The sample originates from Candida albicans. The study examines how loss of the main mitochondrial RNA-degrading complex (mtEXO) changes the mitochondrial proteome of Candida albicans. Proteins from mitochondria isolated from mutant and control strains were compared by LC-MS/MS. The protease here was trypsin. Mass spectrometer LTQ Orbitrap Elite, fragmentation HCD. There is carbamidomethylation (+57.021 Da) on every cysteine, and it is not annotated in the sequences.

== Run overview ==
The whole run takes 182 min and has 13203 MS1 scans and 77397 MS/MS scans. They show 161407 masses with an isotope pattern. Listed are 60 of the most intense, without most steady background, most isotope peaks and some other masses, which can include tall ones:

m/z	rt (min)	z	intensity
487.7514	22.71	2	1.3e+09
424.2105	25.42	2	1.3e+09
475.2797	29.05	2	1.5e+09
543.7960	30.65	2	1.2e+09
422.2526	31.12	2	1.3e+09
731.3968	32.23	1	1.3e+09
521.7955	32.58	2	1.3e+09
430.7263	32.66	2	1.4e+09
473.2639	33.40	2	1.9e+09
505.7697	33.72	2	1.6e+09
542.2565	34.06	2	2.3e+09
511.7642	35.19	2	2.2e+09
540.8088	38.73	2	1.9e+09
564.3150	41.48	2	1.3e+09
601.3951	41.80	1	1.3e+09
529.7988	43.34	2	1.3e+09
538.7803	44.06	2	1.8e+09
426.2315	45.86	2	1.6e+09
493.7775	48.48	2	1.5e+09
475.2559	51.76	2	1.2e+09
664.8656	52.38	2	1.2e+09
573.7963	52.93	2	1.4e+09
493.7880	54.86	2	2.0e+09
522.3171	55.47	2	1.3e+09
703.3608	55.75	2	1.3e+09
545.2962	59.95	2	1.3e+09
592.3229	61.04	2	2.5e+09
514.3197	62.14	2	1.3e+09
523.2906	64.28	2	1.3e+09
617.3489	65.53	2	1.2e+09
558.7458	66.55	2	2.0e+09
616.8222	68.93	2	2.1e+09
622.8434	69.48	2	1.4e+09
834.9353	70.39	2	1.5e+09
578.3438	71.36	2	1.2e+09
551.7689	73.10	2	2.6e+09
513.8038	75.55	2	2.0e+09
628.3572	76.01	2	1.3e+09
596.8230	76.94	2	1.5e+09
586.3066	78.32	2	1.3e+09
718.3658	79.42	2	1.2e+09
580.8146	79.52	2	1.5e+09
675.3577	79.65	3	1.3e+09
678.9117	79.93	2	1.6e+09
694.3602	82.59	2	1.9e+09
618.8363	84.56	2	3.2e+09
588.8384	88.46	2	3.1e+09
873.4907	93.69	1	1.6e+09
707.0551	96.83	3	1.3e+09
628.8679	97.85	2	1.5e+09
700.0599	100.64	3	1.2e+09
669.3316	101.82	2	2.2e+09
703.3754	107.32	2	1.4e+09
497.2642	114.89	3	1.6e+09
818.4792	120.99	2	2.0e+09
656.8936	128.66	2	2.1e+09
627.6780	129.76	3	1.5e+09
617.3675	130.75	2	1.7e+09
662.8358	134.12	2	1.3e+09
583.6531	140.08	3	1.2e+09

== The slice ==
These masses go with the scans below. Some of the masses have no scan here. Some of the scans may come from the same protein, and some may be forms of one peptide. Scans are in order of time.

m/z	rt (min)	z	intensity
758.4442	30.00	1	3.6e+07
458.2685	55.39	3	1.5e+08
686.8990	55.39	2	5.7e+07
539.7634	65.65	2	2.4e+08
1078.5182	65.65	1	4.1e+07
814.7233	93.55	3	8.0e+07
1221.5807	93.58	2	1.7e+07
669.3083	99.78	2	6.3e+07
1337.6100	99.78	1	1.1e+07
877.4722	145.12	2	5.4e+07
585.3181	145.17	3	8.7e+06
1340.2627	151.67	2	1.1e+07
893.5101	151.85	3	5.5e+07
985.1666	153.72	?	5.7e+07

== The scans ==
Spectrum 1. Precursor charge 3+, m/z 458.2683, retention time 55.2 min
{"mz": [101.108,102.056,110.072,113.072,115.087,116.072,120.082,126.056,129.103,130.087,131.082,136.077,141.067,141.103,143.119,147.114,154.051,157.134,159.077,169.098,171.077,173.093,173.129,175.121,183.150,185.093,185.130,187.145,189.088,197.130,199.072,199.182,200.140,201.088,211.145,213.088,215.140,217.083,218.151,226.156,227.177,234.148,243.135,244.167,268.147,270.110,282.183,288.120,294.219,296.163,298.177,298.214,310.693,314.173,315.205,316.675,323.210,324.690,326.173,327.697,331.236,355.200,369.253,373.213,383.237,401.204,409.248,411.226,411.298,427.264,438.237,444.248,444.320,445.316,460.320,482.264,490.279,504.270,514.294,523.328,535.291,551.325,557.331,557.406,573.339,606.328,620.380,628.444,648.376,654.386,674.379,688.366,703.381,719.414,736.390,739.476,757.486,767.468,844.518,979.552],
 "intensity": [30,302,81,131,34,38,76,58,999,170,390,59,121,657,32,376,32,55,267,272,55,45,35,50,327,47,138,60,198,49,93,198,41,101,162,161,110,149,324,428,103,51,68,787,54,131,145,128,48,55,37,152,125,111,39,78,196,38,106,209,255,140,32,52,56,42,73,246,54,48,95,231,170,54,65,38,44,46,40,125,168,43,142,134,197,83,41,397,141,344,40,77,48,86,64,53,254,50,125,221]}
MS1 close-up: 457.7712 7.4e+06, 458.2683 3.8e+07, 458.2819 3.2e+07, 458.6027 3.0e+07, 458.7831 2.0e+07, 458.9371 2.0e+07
Best hit: APPKPDIPIAEPK
Confidence: secure
What each peak is:
- imm. K, 101.108
- imm. E, 102.056
- y1-H2O, 129.103
- y1-NH3, 130.087
- a2, 141.103
- y1, 147.114
- b2, 169.098
- y2-H2O, 226.156
- y2, 244.167
- PIA internal, 282.183
- IAE-H2O internal, 296.163
- IAE internal, 314.173
- PPK internal, 323.210
- PDI internal, 326.173
- y6++, 327.697
- y3-H2O, 355.200
- y3, 373.213
- PIAE internal, 411.226
- PKPD internal, 438.237
- y4, 444.248
- y9++, 490.279
- PPKPD internal, 535.291
- PKPDI internal, 551.325
- y5, 557.331
- b6, 606.328
- PPKPDI internal, 648.376
- y6, 654.386
- b7, 719.414
- y7, 767.468
- y9, 979.552

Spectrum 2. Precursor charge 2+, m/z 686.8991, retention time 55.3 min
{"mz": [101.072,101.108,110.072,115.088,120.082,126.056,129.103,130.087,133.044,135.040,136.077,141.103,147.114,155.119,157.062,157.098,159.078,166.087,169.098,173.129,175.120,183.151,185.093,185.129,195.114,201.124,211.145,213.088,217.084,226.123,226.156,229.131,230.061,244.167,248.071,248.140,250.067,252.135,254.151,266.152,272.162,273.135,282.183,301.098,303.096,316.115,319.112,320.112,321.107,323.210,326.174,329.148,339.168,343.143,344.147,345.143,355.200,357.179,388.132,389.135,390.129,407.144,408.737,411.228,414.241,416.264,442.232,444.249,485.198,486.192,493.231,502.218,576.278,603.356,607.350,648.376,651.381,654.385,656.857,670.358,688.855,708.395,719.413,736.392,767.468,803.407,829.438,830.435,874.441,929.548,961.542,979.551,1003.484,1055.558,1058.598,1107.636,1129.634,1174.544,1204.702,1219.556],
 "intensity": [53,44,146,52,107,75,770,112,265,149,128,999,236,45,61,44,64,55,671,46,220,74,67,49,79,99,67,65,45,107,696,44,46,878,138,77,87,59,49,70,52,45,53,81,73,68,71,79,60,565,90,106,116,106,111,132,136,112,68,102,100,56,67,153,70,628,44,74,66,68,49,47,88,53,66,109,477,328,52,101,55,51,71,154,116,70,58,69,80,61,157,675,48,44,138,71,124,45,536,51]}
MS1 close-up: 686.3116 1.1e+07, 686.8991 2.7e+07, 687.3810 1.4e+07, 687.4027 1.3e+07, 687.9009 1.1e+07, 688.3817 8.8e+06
Same neutral mass as scan 1, at another charge and at about the same time. Shared peaks include that scan's b2, b7, y1, y2, y4, y6, y7 and y9.
Best hit: APPKPDIPIAEPK
Confidence: secure
What each peak is:
- imm. K, 101.108
- y1-H2O, 129.103
- y1-NH3, 130.087
- a2, 141.103
- y1, 147.114
- b2, 169.098
- IP-CO internal, 183.151
- PD-CO internal, 185.093
- IA internal, 185.129
- PP internal, 195.114
- IP internal, 211.145
- PD internal, 213.088
- y2-H2O, 226.156
- y2, 244.167
- b3-H2O, 248.140
- b3, 266.152
- PIA internal, 282.183
- PPK internal, 323.210
- PDI internal, 326.174
- y3-H2O, 355.200
- b8++, 408.737
- PIAE internal, 411.228
- y4, 444.249
- PDIPIA internal, 607.350
- PPKPDI internal, 648.376
- y12++, 651.381
- y6, 654.385
- b7, 719.413
- y7, 767.468
- b9, 929.548
- y9-H2O, 961.542
- y9, 979.551
- b11, 1129.634
- y11, 1204.702

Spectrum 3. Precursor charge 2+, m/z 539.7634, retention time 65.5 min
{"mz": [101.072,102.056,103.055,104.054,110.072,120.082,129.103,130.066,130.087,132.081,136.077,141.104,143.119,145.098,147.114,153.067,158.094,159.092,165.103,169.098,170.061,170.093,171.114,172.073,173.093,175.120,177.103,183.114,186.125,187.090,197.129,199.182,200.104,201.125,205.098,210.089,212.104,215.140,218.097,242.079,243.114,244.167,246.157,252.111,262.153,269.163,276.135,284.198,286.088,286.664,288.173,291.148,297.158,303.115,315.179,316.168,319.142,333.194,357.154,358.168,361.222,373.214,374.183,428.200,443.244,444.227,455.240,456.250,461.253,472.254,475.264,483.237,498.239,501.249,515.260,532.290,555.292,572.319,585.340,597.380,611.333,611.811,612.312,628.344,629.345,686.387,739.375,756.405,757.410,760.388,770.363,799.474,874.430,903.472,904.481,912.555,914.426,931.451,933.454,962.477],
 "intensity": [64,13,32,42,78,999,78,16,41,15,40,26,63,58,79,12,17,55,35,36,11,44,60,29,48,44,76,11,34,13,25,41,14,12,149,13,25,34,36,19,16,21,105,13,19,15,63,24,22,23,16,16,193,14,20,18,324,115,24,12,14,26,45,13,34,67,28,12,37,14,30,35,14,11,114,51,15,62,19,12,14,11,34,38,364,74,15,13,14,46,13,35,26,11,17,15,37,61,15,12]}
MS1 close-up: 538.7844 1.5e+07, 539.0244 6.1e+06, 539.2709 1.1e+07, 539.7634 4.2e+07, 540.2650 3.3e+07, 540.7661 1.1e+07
Best hit: FGNMPAQWK
Confidence: secure
What each peak is:
- imm. Q, 101.072
- imm. M, 104.054
- imm. F, 120.082
- y1-H2O, 129.103
- y1-NH3, 130.087
- PA-CO internal, 141.104
- y1, 147.114
- imm. W, 159.092
- PA internal, 169.098
- GN internal, 172.073
- a2, 177.103
- b2-H2O, 187.090
- AQ internal, 200.104
- b2, 205.098
- a3, 291.148
- PAQ internal, 297.158
- GNM internal, 303.115
- y5++, 315.179
- y2-NH3, 316.168
- b3, 319.142
- y2, 333.194
- MPAQ internal, 428.200
- y3-H2O, 443.244
- y3-NH3, 444.227
- y3, 461.253
- PAQW internal, 483.237
- y4-NH3, 515.260
- y4, 532.290
- y5-NH3, 612.312
- y5, 629.345
- y6, 760.388
- y7, 874.430
- y8-NH3, 914.426
- y8, 931.451

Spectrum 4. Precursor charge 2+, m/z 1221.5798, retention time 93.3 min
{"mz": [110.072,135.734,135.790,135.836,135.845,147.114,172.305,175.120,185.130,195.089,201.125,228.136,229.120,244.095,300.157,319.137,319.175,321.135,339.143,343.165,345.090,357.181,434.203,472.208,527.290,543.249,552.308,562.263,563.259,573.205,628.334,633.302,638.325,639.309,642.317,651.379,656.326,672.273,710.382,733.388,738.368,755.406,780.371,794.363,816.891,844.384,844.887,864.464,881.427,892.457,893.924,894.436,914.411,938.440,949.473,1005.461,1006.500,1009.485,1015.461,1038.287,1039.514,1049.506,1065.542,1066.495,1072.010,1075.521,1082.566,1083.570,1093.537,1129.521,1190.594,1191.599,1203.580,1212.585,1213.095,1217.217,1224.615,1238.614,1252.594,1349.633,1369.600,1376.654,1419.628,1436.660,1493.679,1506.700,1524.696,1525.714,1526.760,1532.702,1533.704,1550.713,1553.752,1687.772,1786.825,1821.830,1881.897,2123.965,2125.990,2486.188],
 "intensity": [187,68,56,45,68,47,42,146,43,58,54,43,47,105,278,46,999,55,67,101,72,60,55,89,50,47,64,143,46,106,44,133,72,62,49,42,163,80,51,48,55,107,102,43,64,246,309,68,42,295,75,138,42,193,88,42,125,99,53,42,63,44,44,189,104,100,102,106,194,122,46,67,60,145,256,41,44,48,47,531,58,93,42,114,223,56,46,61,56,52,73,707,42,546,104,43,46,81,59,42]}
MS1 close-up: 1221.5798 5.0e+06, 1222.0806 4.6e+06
Best hit: LADLNEVHGGSPWGAGTFAGADGSR
Confidence: secure
What each peak is:
- imm. H, 110.072
- y1, 175.120
- b2, 185.130
- HG internal, 195.089
- DL-CO internal, 201.125
- LN internal, 228.136
- DL internal, 229.120
- NE internal, 244.095
- b3, 300.157
- y3, 319.175
- HGGS internal, 339.143
- DLN internal, 343.165
- LNE internal, 357.181
- y4, 434.203
- DLNE internal, 472.208
- b5, 527.290
- y6, 562.263
- a6, 628.334
- y7, 633.302
- b6-H2O, 638.325
- b6-NH3, 639.309
- b6, 656.326
- b7-NH3, 738.368
- b7, 755.406
- y8, 780.371
- y18++, 844.384
- y18++ isotope, 844.887
- a8, 864.464
- y9, 881.427
- b8, 892.457
- y19++, 893.924
- y10, 938.440
- b9, 949.473
- b10, 1006.500
- y11, 1009.485
- y21++, 1015.461
- a11, 1065.542
- y12, 1066.495
- y22++, 1072.010
- b11-H2O, 1075.521
- b11, 1093.537
- y23++, 1129.521
- b12, 1190.594
- b12 isotope, 1191.599
- parent-H2O++, 1212.585
- parent-H2O++ isotope, 1213.095
- y13, 1252.594
- y14, 1349.633
- b13, 1376.654
- y15-NH3, 1419.628
- y15, 1436.660
- y16, 1493.679
- y17-H2O, 1532.702
- y17-NH3, 1533.704
- y17, 1550.713
- y18, 1687.772
- y19, 1786.825
- b22, 2123.965
- y22-NH3, 2125.990

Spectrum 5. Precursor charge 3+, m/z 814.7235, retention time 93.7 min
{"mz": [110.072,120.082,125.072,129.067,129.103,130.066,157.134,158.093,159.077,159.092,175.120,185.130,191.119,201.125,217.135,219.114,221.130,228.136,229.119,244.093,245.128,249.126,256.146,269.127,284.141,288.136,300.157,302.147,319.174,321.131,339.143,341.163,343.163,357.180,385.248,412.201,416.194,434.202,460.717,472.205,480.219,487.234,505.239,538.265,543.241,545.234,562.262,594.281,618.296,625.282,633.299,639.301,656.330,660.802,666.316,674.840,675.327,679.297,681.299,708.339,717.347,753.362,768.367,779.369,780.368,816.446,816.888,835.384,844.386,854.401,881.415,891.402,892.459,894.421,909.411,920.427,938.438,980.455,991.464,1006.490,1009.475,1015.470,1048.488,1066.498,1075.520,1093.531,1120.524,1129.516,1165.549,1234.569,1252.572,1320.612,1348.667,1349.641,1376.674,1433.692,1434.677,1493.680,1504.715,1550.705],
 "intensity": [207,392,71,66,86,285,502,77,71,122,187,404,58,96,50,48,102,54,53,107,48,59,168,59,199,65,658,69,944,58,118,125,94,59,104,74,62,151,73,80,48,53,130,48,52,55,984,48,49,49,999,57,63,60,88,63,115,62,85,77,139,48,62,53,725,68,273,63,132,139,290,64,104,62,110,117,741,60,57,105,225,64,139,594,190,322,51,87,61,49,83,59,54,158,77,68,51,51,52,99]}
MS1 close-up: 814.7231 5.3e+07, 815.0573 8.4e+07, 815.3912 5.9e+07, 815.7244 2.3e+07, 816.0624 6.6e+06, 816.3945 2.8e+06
Same neutral mass as scan 4, in a different charge state and at about the same time. Shared peaks include scan 4's y12, y13, y14, y16, y17, y18++, y21++ and y23++.
Best hit: LADLNEVHGGSPWGAGTFAGADGSR
Confidence: secure
What each peak is:
- imm. H, 110.072
- imm. F, 120.082
- GA internal, 129.067
- a2, 157.134
- y1-NH3, 158.093
- GT internal, 159.077
- imm. W, 159.092
- y1, 175.120
- b2, 185.130
- FA-CO internal, 191.119
- DL-CO internal, 201.125
- FA internal, 219.114
- TF-CO internal, 221.130
- LN internal, 228.136
- DL internal, 229.119
- NE internal, 244.093
- y2-NH3, 245.128
- TF internal, 249.126
- PW-CO internal, 256.146
- PW internal, 284.141
- b3, 300.157
- y3-NH3, 302.147
- y3, 319.174
- HGGS internal, 339.143
- PWG internal, 341.163
- DLN internal, 343.163
- LNE internal, 357.180
- PWGA internal, 412.201
- y4-H2O, 416.194
- y4, 434.202
- y10-H2O++, 460.717
- DLNE internal, 472.205
- NEVH internal, 480.219
- y5-H2O, 487.234
- y5, 505.239
- b11-H2O++, 538.265
- y6-NH3, 545.234
- y6, 562.262
- y7, 633.299
- b6-NH3, 639.301
- b6, 656.330
- y14-H2O++, 666.316
- b14-H2O++, 708.339
- b14++, 717.347
- y8, 780.368
- y18-H2O++, 835.384
- y18++, 844.386
- y9, 881.415
- b8, 892.459
- y10-H2O, 920.427
- y10, 938.438
- y11-H2O, 991.464
- y11, 1009.475
- y21++, 1015.470
- y12-H2O, 1048.488
- y12, 1066.498
- b11-H2O, 1075.520
- b11, 1093.531
- y23-H2O++, 1120.524
- y23++, 1129.516
- y13-H2O, 1234.569
- y13, 1252.572
- a13, 1348.667
- y14, 1349.641
- b13, 1376.674
- b14, 1433.692
- y16, 1493.680
- b15, 1504.715
- y17, 1550.705

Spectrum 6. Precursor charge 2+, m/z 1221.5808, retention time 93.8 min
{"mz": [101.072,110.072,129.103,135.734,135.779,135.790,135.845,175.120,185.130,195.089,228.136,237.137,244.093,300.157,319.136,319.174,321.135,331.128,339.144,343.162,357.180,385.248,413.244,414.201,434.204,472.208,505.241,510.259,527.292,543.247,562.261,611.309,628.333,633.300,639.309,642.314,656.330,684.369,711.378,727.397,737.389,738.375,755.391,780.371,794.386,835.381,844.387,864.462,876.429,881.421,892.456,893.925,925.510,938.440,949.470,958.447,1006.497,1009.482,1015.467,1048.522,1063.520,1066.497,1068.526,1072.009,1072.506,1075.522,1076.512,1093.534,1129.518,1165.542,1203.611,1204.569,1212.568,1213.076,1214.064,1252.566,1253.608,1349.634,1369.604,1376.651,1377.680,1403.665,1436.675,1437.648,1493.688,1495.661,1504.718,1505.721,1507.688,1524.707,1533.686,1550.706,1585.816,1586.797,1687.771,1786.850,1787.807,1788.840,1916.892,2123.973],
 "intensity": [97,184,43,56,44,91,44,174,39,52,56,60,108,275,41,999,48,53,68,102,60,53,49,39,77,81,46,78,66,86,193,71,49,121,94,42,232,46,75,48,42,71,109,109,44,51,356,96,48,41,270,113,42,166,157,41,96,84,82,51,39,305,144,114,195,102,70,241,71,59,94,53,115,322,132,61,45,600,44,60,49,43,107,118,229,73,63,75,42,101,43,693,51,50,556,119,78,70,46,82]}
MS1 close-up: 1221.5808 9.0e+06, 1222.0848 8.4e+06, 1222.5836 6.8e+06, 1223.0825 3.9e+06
The same neutral mass as scan 5, in a different charge state and at about the same time. Shared peaks include that scan's y12, y13, y14, y16, y17, y18++, y21++ and y23++.
Best hit: LADLNEVHGGSPWGAGTFAGADGSR
Confidence: secure
What each peak is:
- imm. H, 110.072
- y1, 175.120
- b2, 185.130
- HG internal, 195.089
- LN internal, 228.136
- VH internal, 237.137
- NE internal, 244.093
- b3, 300.157
- y3, 319.174
- ADGS internal, 331.128
- HGGS internal, 339.144
- DLN internal, 343.162
- LNE internal, 357.180
- a4, 385.248
- b4, 413.244
- ADLN internal, 414.201
- y4, 434.204
- DLNE internal, 472.208
- y5, 505.241
- b5-NH3, 510.259
- b5, 527.292
- y6, 562.261
- a6, 628.333
- y7, 633.300
- b6-NH3, 639.309
- b6, 656.330
- b7-H2O, 737.389
- b7-NH3, 738.375
- b7, 755.391
- y8, 780.371
- y18-H2O++, 835.381
- y18++, 844.387
- a8, 864.462
- y9, 881.421
- b8, 892.456
- y19++, 893.925
- y10, 938.440
- b9, 949.470
- y20++, 958.447
- b10, 1006.497
- y11, 1009.482
- y21++, 1015.467
- y12, 1066.497
- y22++, 1072.009
- y22++ isotope, 1072.506
- b11-H2O, 1075.522
- b11-NH3, 1076.512
- b11, 1093.534
- y23++, 1129.518
- parent-H2O++, 1212.568
- parent-NH3++, 1213.076
- y13, 1252.566
- y14, 1349.634
- b13, 1376.651
- y15, 1436.675
- y16, 1493.688
- b15, 1504.718
- b15 isotope, 1505.721
- y17-NH3, 1533.686
- y17, 1550.706
- y18, 1687.771
- y19, 1786.850
- b22, 2123.973

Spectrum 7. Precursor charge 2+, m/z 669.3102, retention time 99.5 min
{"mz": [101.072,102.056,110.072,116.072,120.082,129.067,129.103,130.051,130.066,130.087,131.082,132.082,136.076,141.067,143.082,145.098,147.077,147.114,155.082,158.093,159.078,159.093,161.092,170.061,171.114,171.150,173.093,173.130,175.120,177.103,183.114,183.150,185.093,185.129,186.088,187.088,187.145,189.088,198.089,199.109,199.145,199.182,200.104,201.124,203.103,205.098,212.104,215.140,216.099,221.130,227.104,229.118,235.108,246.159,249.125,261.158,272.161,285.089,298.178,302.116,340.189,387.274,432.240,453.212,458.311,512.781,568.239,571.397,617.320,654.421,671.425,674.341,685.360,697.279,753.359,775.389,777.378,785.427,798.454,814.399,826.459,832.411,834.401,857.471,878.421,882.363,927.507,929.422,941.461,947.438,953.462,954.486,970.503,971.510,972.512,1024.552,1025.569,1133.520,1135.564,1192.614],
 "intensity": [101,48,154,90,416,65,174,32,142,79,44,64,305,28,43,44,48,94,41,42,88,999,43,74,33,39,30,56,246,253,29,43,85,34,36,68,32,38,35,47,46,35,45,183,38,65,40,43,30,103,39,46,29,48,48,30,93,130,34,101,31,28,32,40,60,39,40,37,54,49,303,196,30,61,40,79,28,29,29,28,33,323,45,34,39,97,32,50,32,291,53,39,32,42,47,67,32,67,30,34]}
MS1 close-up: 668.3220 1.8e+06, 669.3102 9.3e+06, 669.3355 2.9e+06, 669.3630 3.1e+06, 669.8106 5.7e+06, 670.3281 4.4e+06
Best hit: GFWDGTGGQWAR
Confidence: secure
What each peak is:
- imm. Q, 101.072
- imm. F, 120.082
- y1-NH3, 158.093
- imm. W, 159.093
- y1, 175.120
- a2, 177.103
- b2-H2O, 187.088
- GTG-H2O internal, 198.089
- b2, 205.098
- GTG internal, 216.099
- y2, 246.159
- y3, 432.240
- y5, 617.320
- y6, 674.341
- y7, 775.389
- y8-H2O, 814.399
- y8, 832.411
- y9-H2O, 929.422
- y9, 947.438
- y10, 1133.520

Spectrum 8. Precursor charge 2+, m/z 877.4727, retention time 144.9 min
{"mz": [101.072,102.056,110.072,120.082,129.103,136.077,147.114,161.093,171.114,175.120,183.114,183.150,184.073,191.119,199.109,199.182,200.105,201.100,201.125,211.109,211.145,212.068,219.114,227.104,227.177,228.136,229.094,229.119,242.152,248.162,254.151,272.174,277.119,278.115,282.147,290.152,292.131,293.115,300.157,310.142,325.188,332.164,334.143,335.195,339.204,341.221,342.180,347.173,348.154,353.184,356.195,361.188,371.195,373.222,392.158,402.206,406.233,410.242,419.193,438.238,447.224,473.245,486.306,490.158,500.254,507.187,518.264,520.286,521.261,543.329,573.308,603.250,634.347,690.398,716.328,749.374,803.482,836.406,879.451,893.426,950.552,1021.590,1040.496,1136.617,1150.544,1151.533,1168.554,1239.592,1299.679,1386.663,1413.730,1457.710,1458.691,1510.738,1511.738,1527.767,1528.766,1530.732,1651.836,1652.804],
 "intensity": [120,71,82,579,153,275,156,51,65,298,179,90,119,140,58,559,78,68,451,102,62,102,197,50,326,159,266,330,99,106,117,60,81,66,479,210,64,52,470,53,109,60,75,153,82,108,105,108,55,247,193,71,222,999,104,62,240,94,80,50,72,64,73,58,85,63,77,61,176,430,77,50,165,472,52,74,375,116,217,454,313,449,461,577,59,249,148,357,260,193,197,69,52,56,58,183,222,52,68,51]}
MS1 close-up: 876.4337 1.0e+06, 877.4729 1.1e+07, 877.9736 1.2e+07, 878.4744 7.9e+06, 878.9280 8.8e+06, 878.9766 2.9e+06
Best hit: ILNNYDAFLFGIPTR
Confidence: secure
What each peak is:
- imm. F, 120.082
- imm. Y, 136.077
- y1, 175.120
- a2, 199.182
- b2, 227.177
- DAF internal, 334.143
- b3, 341.221
- LNN internal, 342.180
- y3-NH3, 356.195
- y3, 373.222
- NNY internal, 392.158
- b4-NH3, 438.238
- DAFL internal, 447.224
- y4, 486.306
- NNYD internal, 507.187
- y5, 543.329
- y6, 690.398
- b6-NH3, 716.328
- y7, 803.482
- y8, 950.552
- y9, 1021.590
- y10, 1136.617
- y11, 1299.679
- y12, 1413.730
- y13-NH3, 1510.738
- y13-NH3 isotope, 1511.738
- y13, 1527.767
- y13 isotope, 1528.766

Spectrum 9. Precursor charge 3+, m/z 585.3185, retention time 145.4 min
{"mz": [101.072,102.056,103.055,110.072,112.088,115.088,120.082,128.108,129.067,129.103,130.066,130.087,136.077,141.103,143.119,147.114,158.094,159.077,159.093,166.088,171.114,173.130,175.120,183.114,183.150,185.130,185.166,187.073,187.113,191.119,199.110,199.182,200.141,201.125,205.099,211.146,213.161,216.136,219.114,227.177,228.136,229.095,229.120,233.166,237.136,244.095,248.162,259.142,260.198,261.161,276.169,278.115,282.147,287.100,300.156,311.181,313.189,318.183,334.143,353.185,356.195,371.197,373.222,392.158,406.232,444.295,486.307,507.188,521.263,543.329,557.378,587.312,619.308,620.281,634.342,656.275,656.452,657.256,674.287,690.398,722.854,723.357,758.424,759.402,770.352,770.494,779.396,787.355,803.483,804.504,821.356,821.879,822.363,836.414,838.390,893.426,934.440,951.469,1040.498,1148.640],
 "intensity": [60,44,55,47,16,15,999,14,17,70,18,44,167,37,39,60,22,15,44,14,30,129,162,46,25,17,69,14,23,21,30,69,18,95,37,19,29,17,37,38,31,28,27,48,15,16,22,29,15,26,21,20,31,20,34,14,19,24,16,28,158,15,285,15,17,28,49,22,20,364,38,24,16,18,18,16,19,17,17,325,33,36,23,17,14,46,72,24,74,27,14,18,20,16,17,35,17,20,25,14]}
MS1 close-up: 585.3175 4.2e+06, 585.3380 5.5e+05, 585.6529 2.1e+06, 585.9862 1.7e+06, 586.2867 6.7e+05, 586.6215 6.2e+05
Same neutral mass as scan 8, in a different charge state and at about the same time. The peaks in common include that scan's b2, y1, y3, y4, y5, y6 and y7.
Best hit: ILNNYDAFLFGIPTR
Confidence: secure
What each peak is:
- imm. R-NH3, 112.088
- imm. F, 120.082
- imm. Y, 136.077
- GI-CO internal, 143.119
- y1-NH3, 158.094
- DA-CO internal, 159.077
- GI internal, 171.114
- y1, 175.120
- IP-CO internal, 183.150
- DA internal, 187.073
- y3++, 187.113
- AF-CO internal, 191.119
- PT internal, 199.110
- a2, 199.182
- LN-CO internal, 200.141
- FG internal, 205.099
- IP internal, 211.146
- AF internal, 219.114
- b2, 227.177
- LN internal, 228.136
- NN internal, 229.095
- FL-CO internal, 233.166
- y2-NH3, 259.142
- FL internal, 261.161
- y2, 276.169
- NY internal, 278.115
- LFG internal, 318.183
- DAF internal, 334.143
- y3-NH3, 356.195
- y3, 373.222
- NNY internal, 392.158
- y4, 486.307
- NNYD internal, 507.188
- y5, 543.329
- y6, 690.398
- y7, 803.483
- b8-NH3, 934.440
- b8, 951.469

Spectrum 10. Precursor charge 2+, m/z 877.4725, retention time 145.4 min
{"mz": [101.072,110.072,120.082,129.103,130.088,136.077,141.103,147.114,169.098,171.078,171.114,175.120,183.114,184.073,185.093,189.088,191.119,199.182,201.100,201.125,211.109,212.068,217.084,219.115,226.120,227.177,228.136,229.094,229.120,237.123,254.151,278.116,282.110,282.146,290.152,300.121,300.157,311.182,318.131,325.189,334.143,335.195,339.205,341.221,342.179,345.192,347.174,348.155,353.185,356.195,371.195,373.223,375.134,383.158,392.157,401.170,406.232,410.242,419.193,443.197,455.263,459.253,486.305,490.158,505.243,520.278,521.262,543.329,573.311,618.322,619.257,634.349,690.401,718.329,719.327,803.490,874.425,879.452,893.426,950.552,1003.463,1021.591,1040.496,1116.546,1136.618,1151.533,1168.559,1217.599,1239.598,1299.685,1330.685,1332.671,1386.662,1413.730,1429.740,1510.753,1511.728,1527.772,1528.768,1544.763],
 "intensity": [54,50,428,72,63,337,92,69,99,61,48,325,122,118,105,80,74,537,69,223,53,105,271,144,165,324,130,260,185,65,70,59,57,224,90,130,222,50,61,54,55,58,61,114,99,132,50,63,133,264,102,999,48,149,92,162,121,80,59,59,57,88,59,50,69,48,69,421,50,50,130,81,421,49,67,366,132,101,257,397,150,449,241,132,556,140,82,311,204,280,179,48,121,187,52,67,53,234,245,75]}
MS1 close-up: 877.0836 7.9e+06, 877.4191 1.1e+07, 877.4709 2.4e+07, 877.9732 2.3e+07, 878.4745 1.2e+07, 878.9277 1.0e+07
The same precursor as scan 8. The peaks in common include scan 8's y6, y7, y8, y9, y10, y11, y12 and y13.
Best hit: ILNNYDAFLFGIPTR
Confidence: secure
What each peak is:
- imm. F, 120.082
- imm. Y, 136.077
- GI internal, 171.114
- y1, 175.120
- AF-CO internal, 191.119
- a2, 199.182
- NN-CO internal, 201.100
- AF internal, 219.115
- b2, 227.177
- LN internal, 228.136
- NN internal, 229.094
- NY internal, 278.116
- DAF internal, 334.143
- b3, 341.221
- LNN internal, 342.179
- y3-NH3, 356.195
- y3, 373.223
- NNY internal, 392.157
- b4, 455.263
- y4, 486.305
- LNNY internal, 505.243
- y5, 543.329
- y6, 690.401
- y7, 803.490
- y8, 950.552
- y9, 1021.591
- y10, 1136.618
- y11, 1299.685
- y12, 1413.730
- y13-NH3, 1510.753
- y13, 1527.772
- y13 isotope, 1528.768
Looks chimeric with: TDTTYPAGFMDVITLEATNEHFR [z=3] - b2 217.084, b3 318.131, y3 459.253, y7 874.425, y8 1003.463, y9 1116.546, y10 1217.599, y11 1330.685

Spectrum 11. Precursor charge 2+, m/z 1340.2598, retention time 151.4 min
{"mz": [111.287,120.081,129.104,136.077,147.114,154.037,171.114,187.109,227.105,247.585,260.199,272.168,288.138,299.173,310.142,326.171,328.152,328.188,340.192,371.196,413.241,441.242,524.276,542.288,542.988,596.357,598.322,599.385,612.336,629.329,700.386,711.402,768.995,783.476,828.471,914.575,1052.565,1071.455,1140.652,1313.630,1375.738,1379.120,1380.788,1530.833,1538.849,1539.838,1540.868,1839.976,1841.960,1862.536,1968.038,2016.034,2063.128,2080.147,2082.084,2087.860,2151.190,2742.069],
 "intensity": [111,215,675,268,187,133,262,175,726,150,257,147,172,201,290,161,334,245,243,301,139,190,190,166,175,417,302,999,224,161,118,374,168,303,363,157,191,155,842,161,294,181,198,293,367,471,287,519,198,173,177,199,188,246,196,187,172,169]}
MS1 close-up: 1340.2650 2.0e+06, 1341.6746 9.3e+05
Best hit: IGIEAAGVKPDLFQVPETLTPEILK via the M+1 peak
Confidence: probable
What each peak is:
- imm. F, 120.081
- y1-H2O, 129.104
- y1, 147.114
- b2, 171.114
- y2, 260.199
- AAGV internal, 299.173
- PET-H2O internal, 310.142
- PDL internal, 326.171
- PET internal, 328.152
- GIEA internal, 371.196
- b4, 413.241
- PETLT internal, 542.288
- y5, 599.385
- b7, 612.336
- b8, 711.402
- y10, 1140.652
- b15, 1538.849
- b20-NH3, 2063.128
- b20, 2080.147

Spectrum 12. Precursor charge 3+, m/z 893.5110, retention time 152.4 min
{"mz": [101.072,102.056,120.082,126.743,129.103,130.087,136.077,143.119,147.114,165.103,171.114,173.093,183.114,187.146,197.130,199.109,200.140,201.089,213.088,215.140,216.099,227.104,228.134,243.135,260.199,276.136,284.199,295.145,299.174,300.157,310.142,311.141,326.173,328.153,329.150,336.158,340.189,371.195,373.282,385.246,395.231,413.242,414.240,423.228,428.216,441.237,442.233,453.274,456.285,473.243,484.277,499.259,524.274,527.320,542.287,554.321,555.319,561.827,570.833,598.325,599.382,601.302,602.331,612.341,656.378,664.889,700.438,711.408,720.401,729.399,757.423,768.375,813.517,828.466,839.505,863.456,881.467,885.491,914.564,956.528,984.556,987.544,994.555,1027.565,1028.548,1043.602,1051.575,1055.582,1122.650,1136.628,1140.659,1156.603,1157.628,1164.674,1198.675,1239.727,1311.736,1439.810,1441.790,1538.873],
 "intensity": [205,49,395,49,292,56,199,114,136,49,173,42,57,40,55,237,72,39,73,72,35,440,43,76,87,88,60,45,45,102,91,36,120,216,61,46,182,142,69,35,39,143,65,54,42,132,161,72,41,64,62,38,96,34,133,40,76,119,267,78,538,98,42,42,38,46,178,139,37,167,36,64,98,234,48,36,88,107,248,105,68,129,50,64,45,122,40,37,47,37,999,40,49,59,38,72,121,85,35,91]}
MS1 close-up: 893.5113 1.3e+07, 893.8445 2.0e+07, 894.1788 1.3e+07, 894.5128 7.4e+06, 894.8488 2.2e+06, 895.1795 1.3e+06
Best hit: IGIEAAGVKPDLFQVPETLTPEILK
Confidence: secure
What each peak is:
- imm. Q, 101.072
- imm. E, 102.056
- imm. F, 120.082
- y1-H2O, 129.103
- y1-NH3, 130.087
- a2, 143.119
- y1, 147.114
- b2, 171.114
- EA-CO internal, 173.093
- y3++, 187.146
- VP internal, 197.130
- TP internal, 199.109
- QV-CO internal, 200.140
- EA internal, 201.089
- PD internal, 213.088
- TL internal, 215.140
- PE internal, 227.104
- QV internal, 228.134
- IE internal, 243.135
- y2, 260.199
- FQ internal, 276.136
- b3, 284.199
- AAGV internal, 299.174
- GIE internal, 300.157
- PET-H2O internal, 310.142
- PDL internal, 326.173
- PET internal, 328.153
- EAAG internal, 329.150
- PEI internal, 340.189
- GIEA internal, 371.195
- y3, 373.282
- a4, 385.246
- b4-H2O, 395.231
- b4, 413.242
- PETL internal, 441.237
- PEIL internal, 453.274
- a5, 456.285
- PDLF internal, 473.243
- b5, 484.277
- a6, 527.320
- PETLT internal, 542.287
- b6, 555.319
- y10-H2O++, 561.827
- y10++, 570.833
- y5, 599.382
- PDLFQ internal, 601.302
- b7, 612.341
- b13++, 656.378
- y6, 700.438
- b8, 711.408
- b14++, 720.401
- y7, 813.517
- b9, 839.505
- y8, 914.564
- y17++, 984.556
- y9, 1043.602
- b11, 1051.575
- y10-H2O, 1122.650
- y10, 1140.659
- b12, 1164.674
- y11, 1239.727
- b13, 1311.736
- b14, 1439.810
- b15, 1538.873

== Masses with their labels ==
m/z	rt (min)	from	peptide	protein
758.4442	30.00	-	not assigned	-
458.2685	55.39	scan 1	APPKPDIPIAEPK	PST2
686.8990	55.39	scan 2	APPKPDIPIAEPK	PST2
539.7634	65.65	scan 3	FGNMPAQWK	PST2
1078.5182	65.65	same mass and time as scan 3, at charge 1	FGNMPAQWK	PST2
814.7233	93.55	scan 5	LADLNEVHGGSPWGAGTFAGADGSR	PST2
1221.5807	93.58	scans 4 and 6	LADLNEVHGGSPWGAGTFAGADGSR	PST2
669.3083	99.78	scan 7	GFWDGTGGQWAR	PST2
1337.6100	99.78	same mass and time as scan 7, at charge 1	GFWDGTGGQWAR	PST2
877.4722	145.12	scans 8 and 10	ILNNYDAFLFGIPTR	PST2
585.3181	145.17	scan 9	ILNNYDAFLFGIPTR	PST2
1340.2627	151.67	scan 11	IGIEAAGVKPDLFQVPETLTPEILK via the M+1 peak	PST2
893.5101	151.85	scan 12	IGIEAAGVKPDLFQVPETLTPEILK	PST2
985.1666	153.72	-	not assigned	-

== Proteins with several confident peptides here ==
- Scans 1, 2, 3, 4, 5, 6, 7, 8, 9, 10, 11 and 12: 6 peptides of NAD(P)H quinone oxidoreductase PST2 (PST2, Q59Y37). These scans cover residues 26-50, 54-102 and 151-175 of its 201 residues.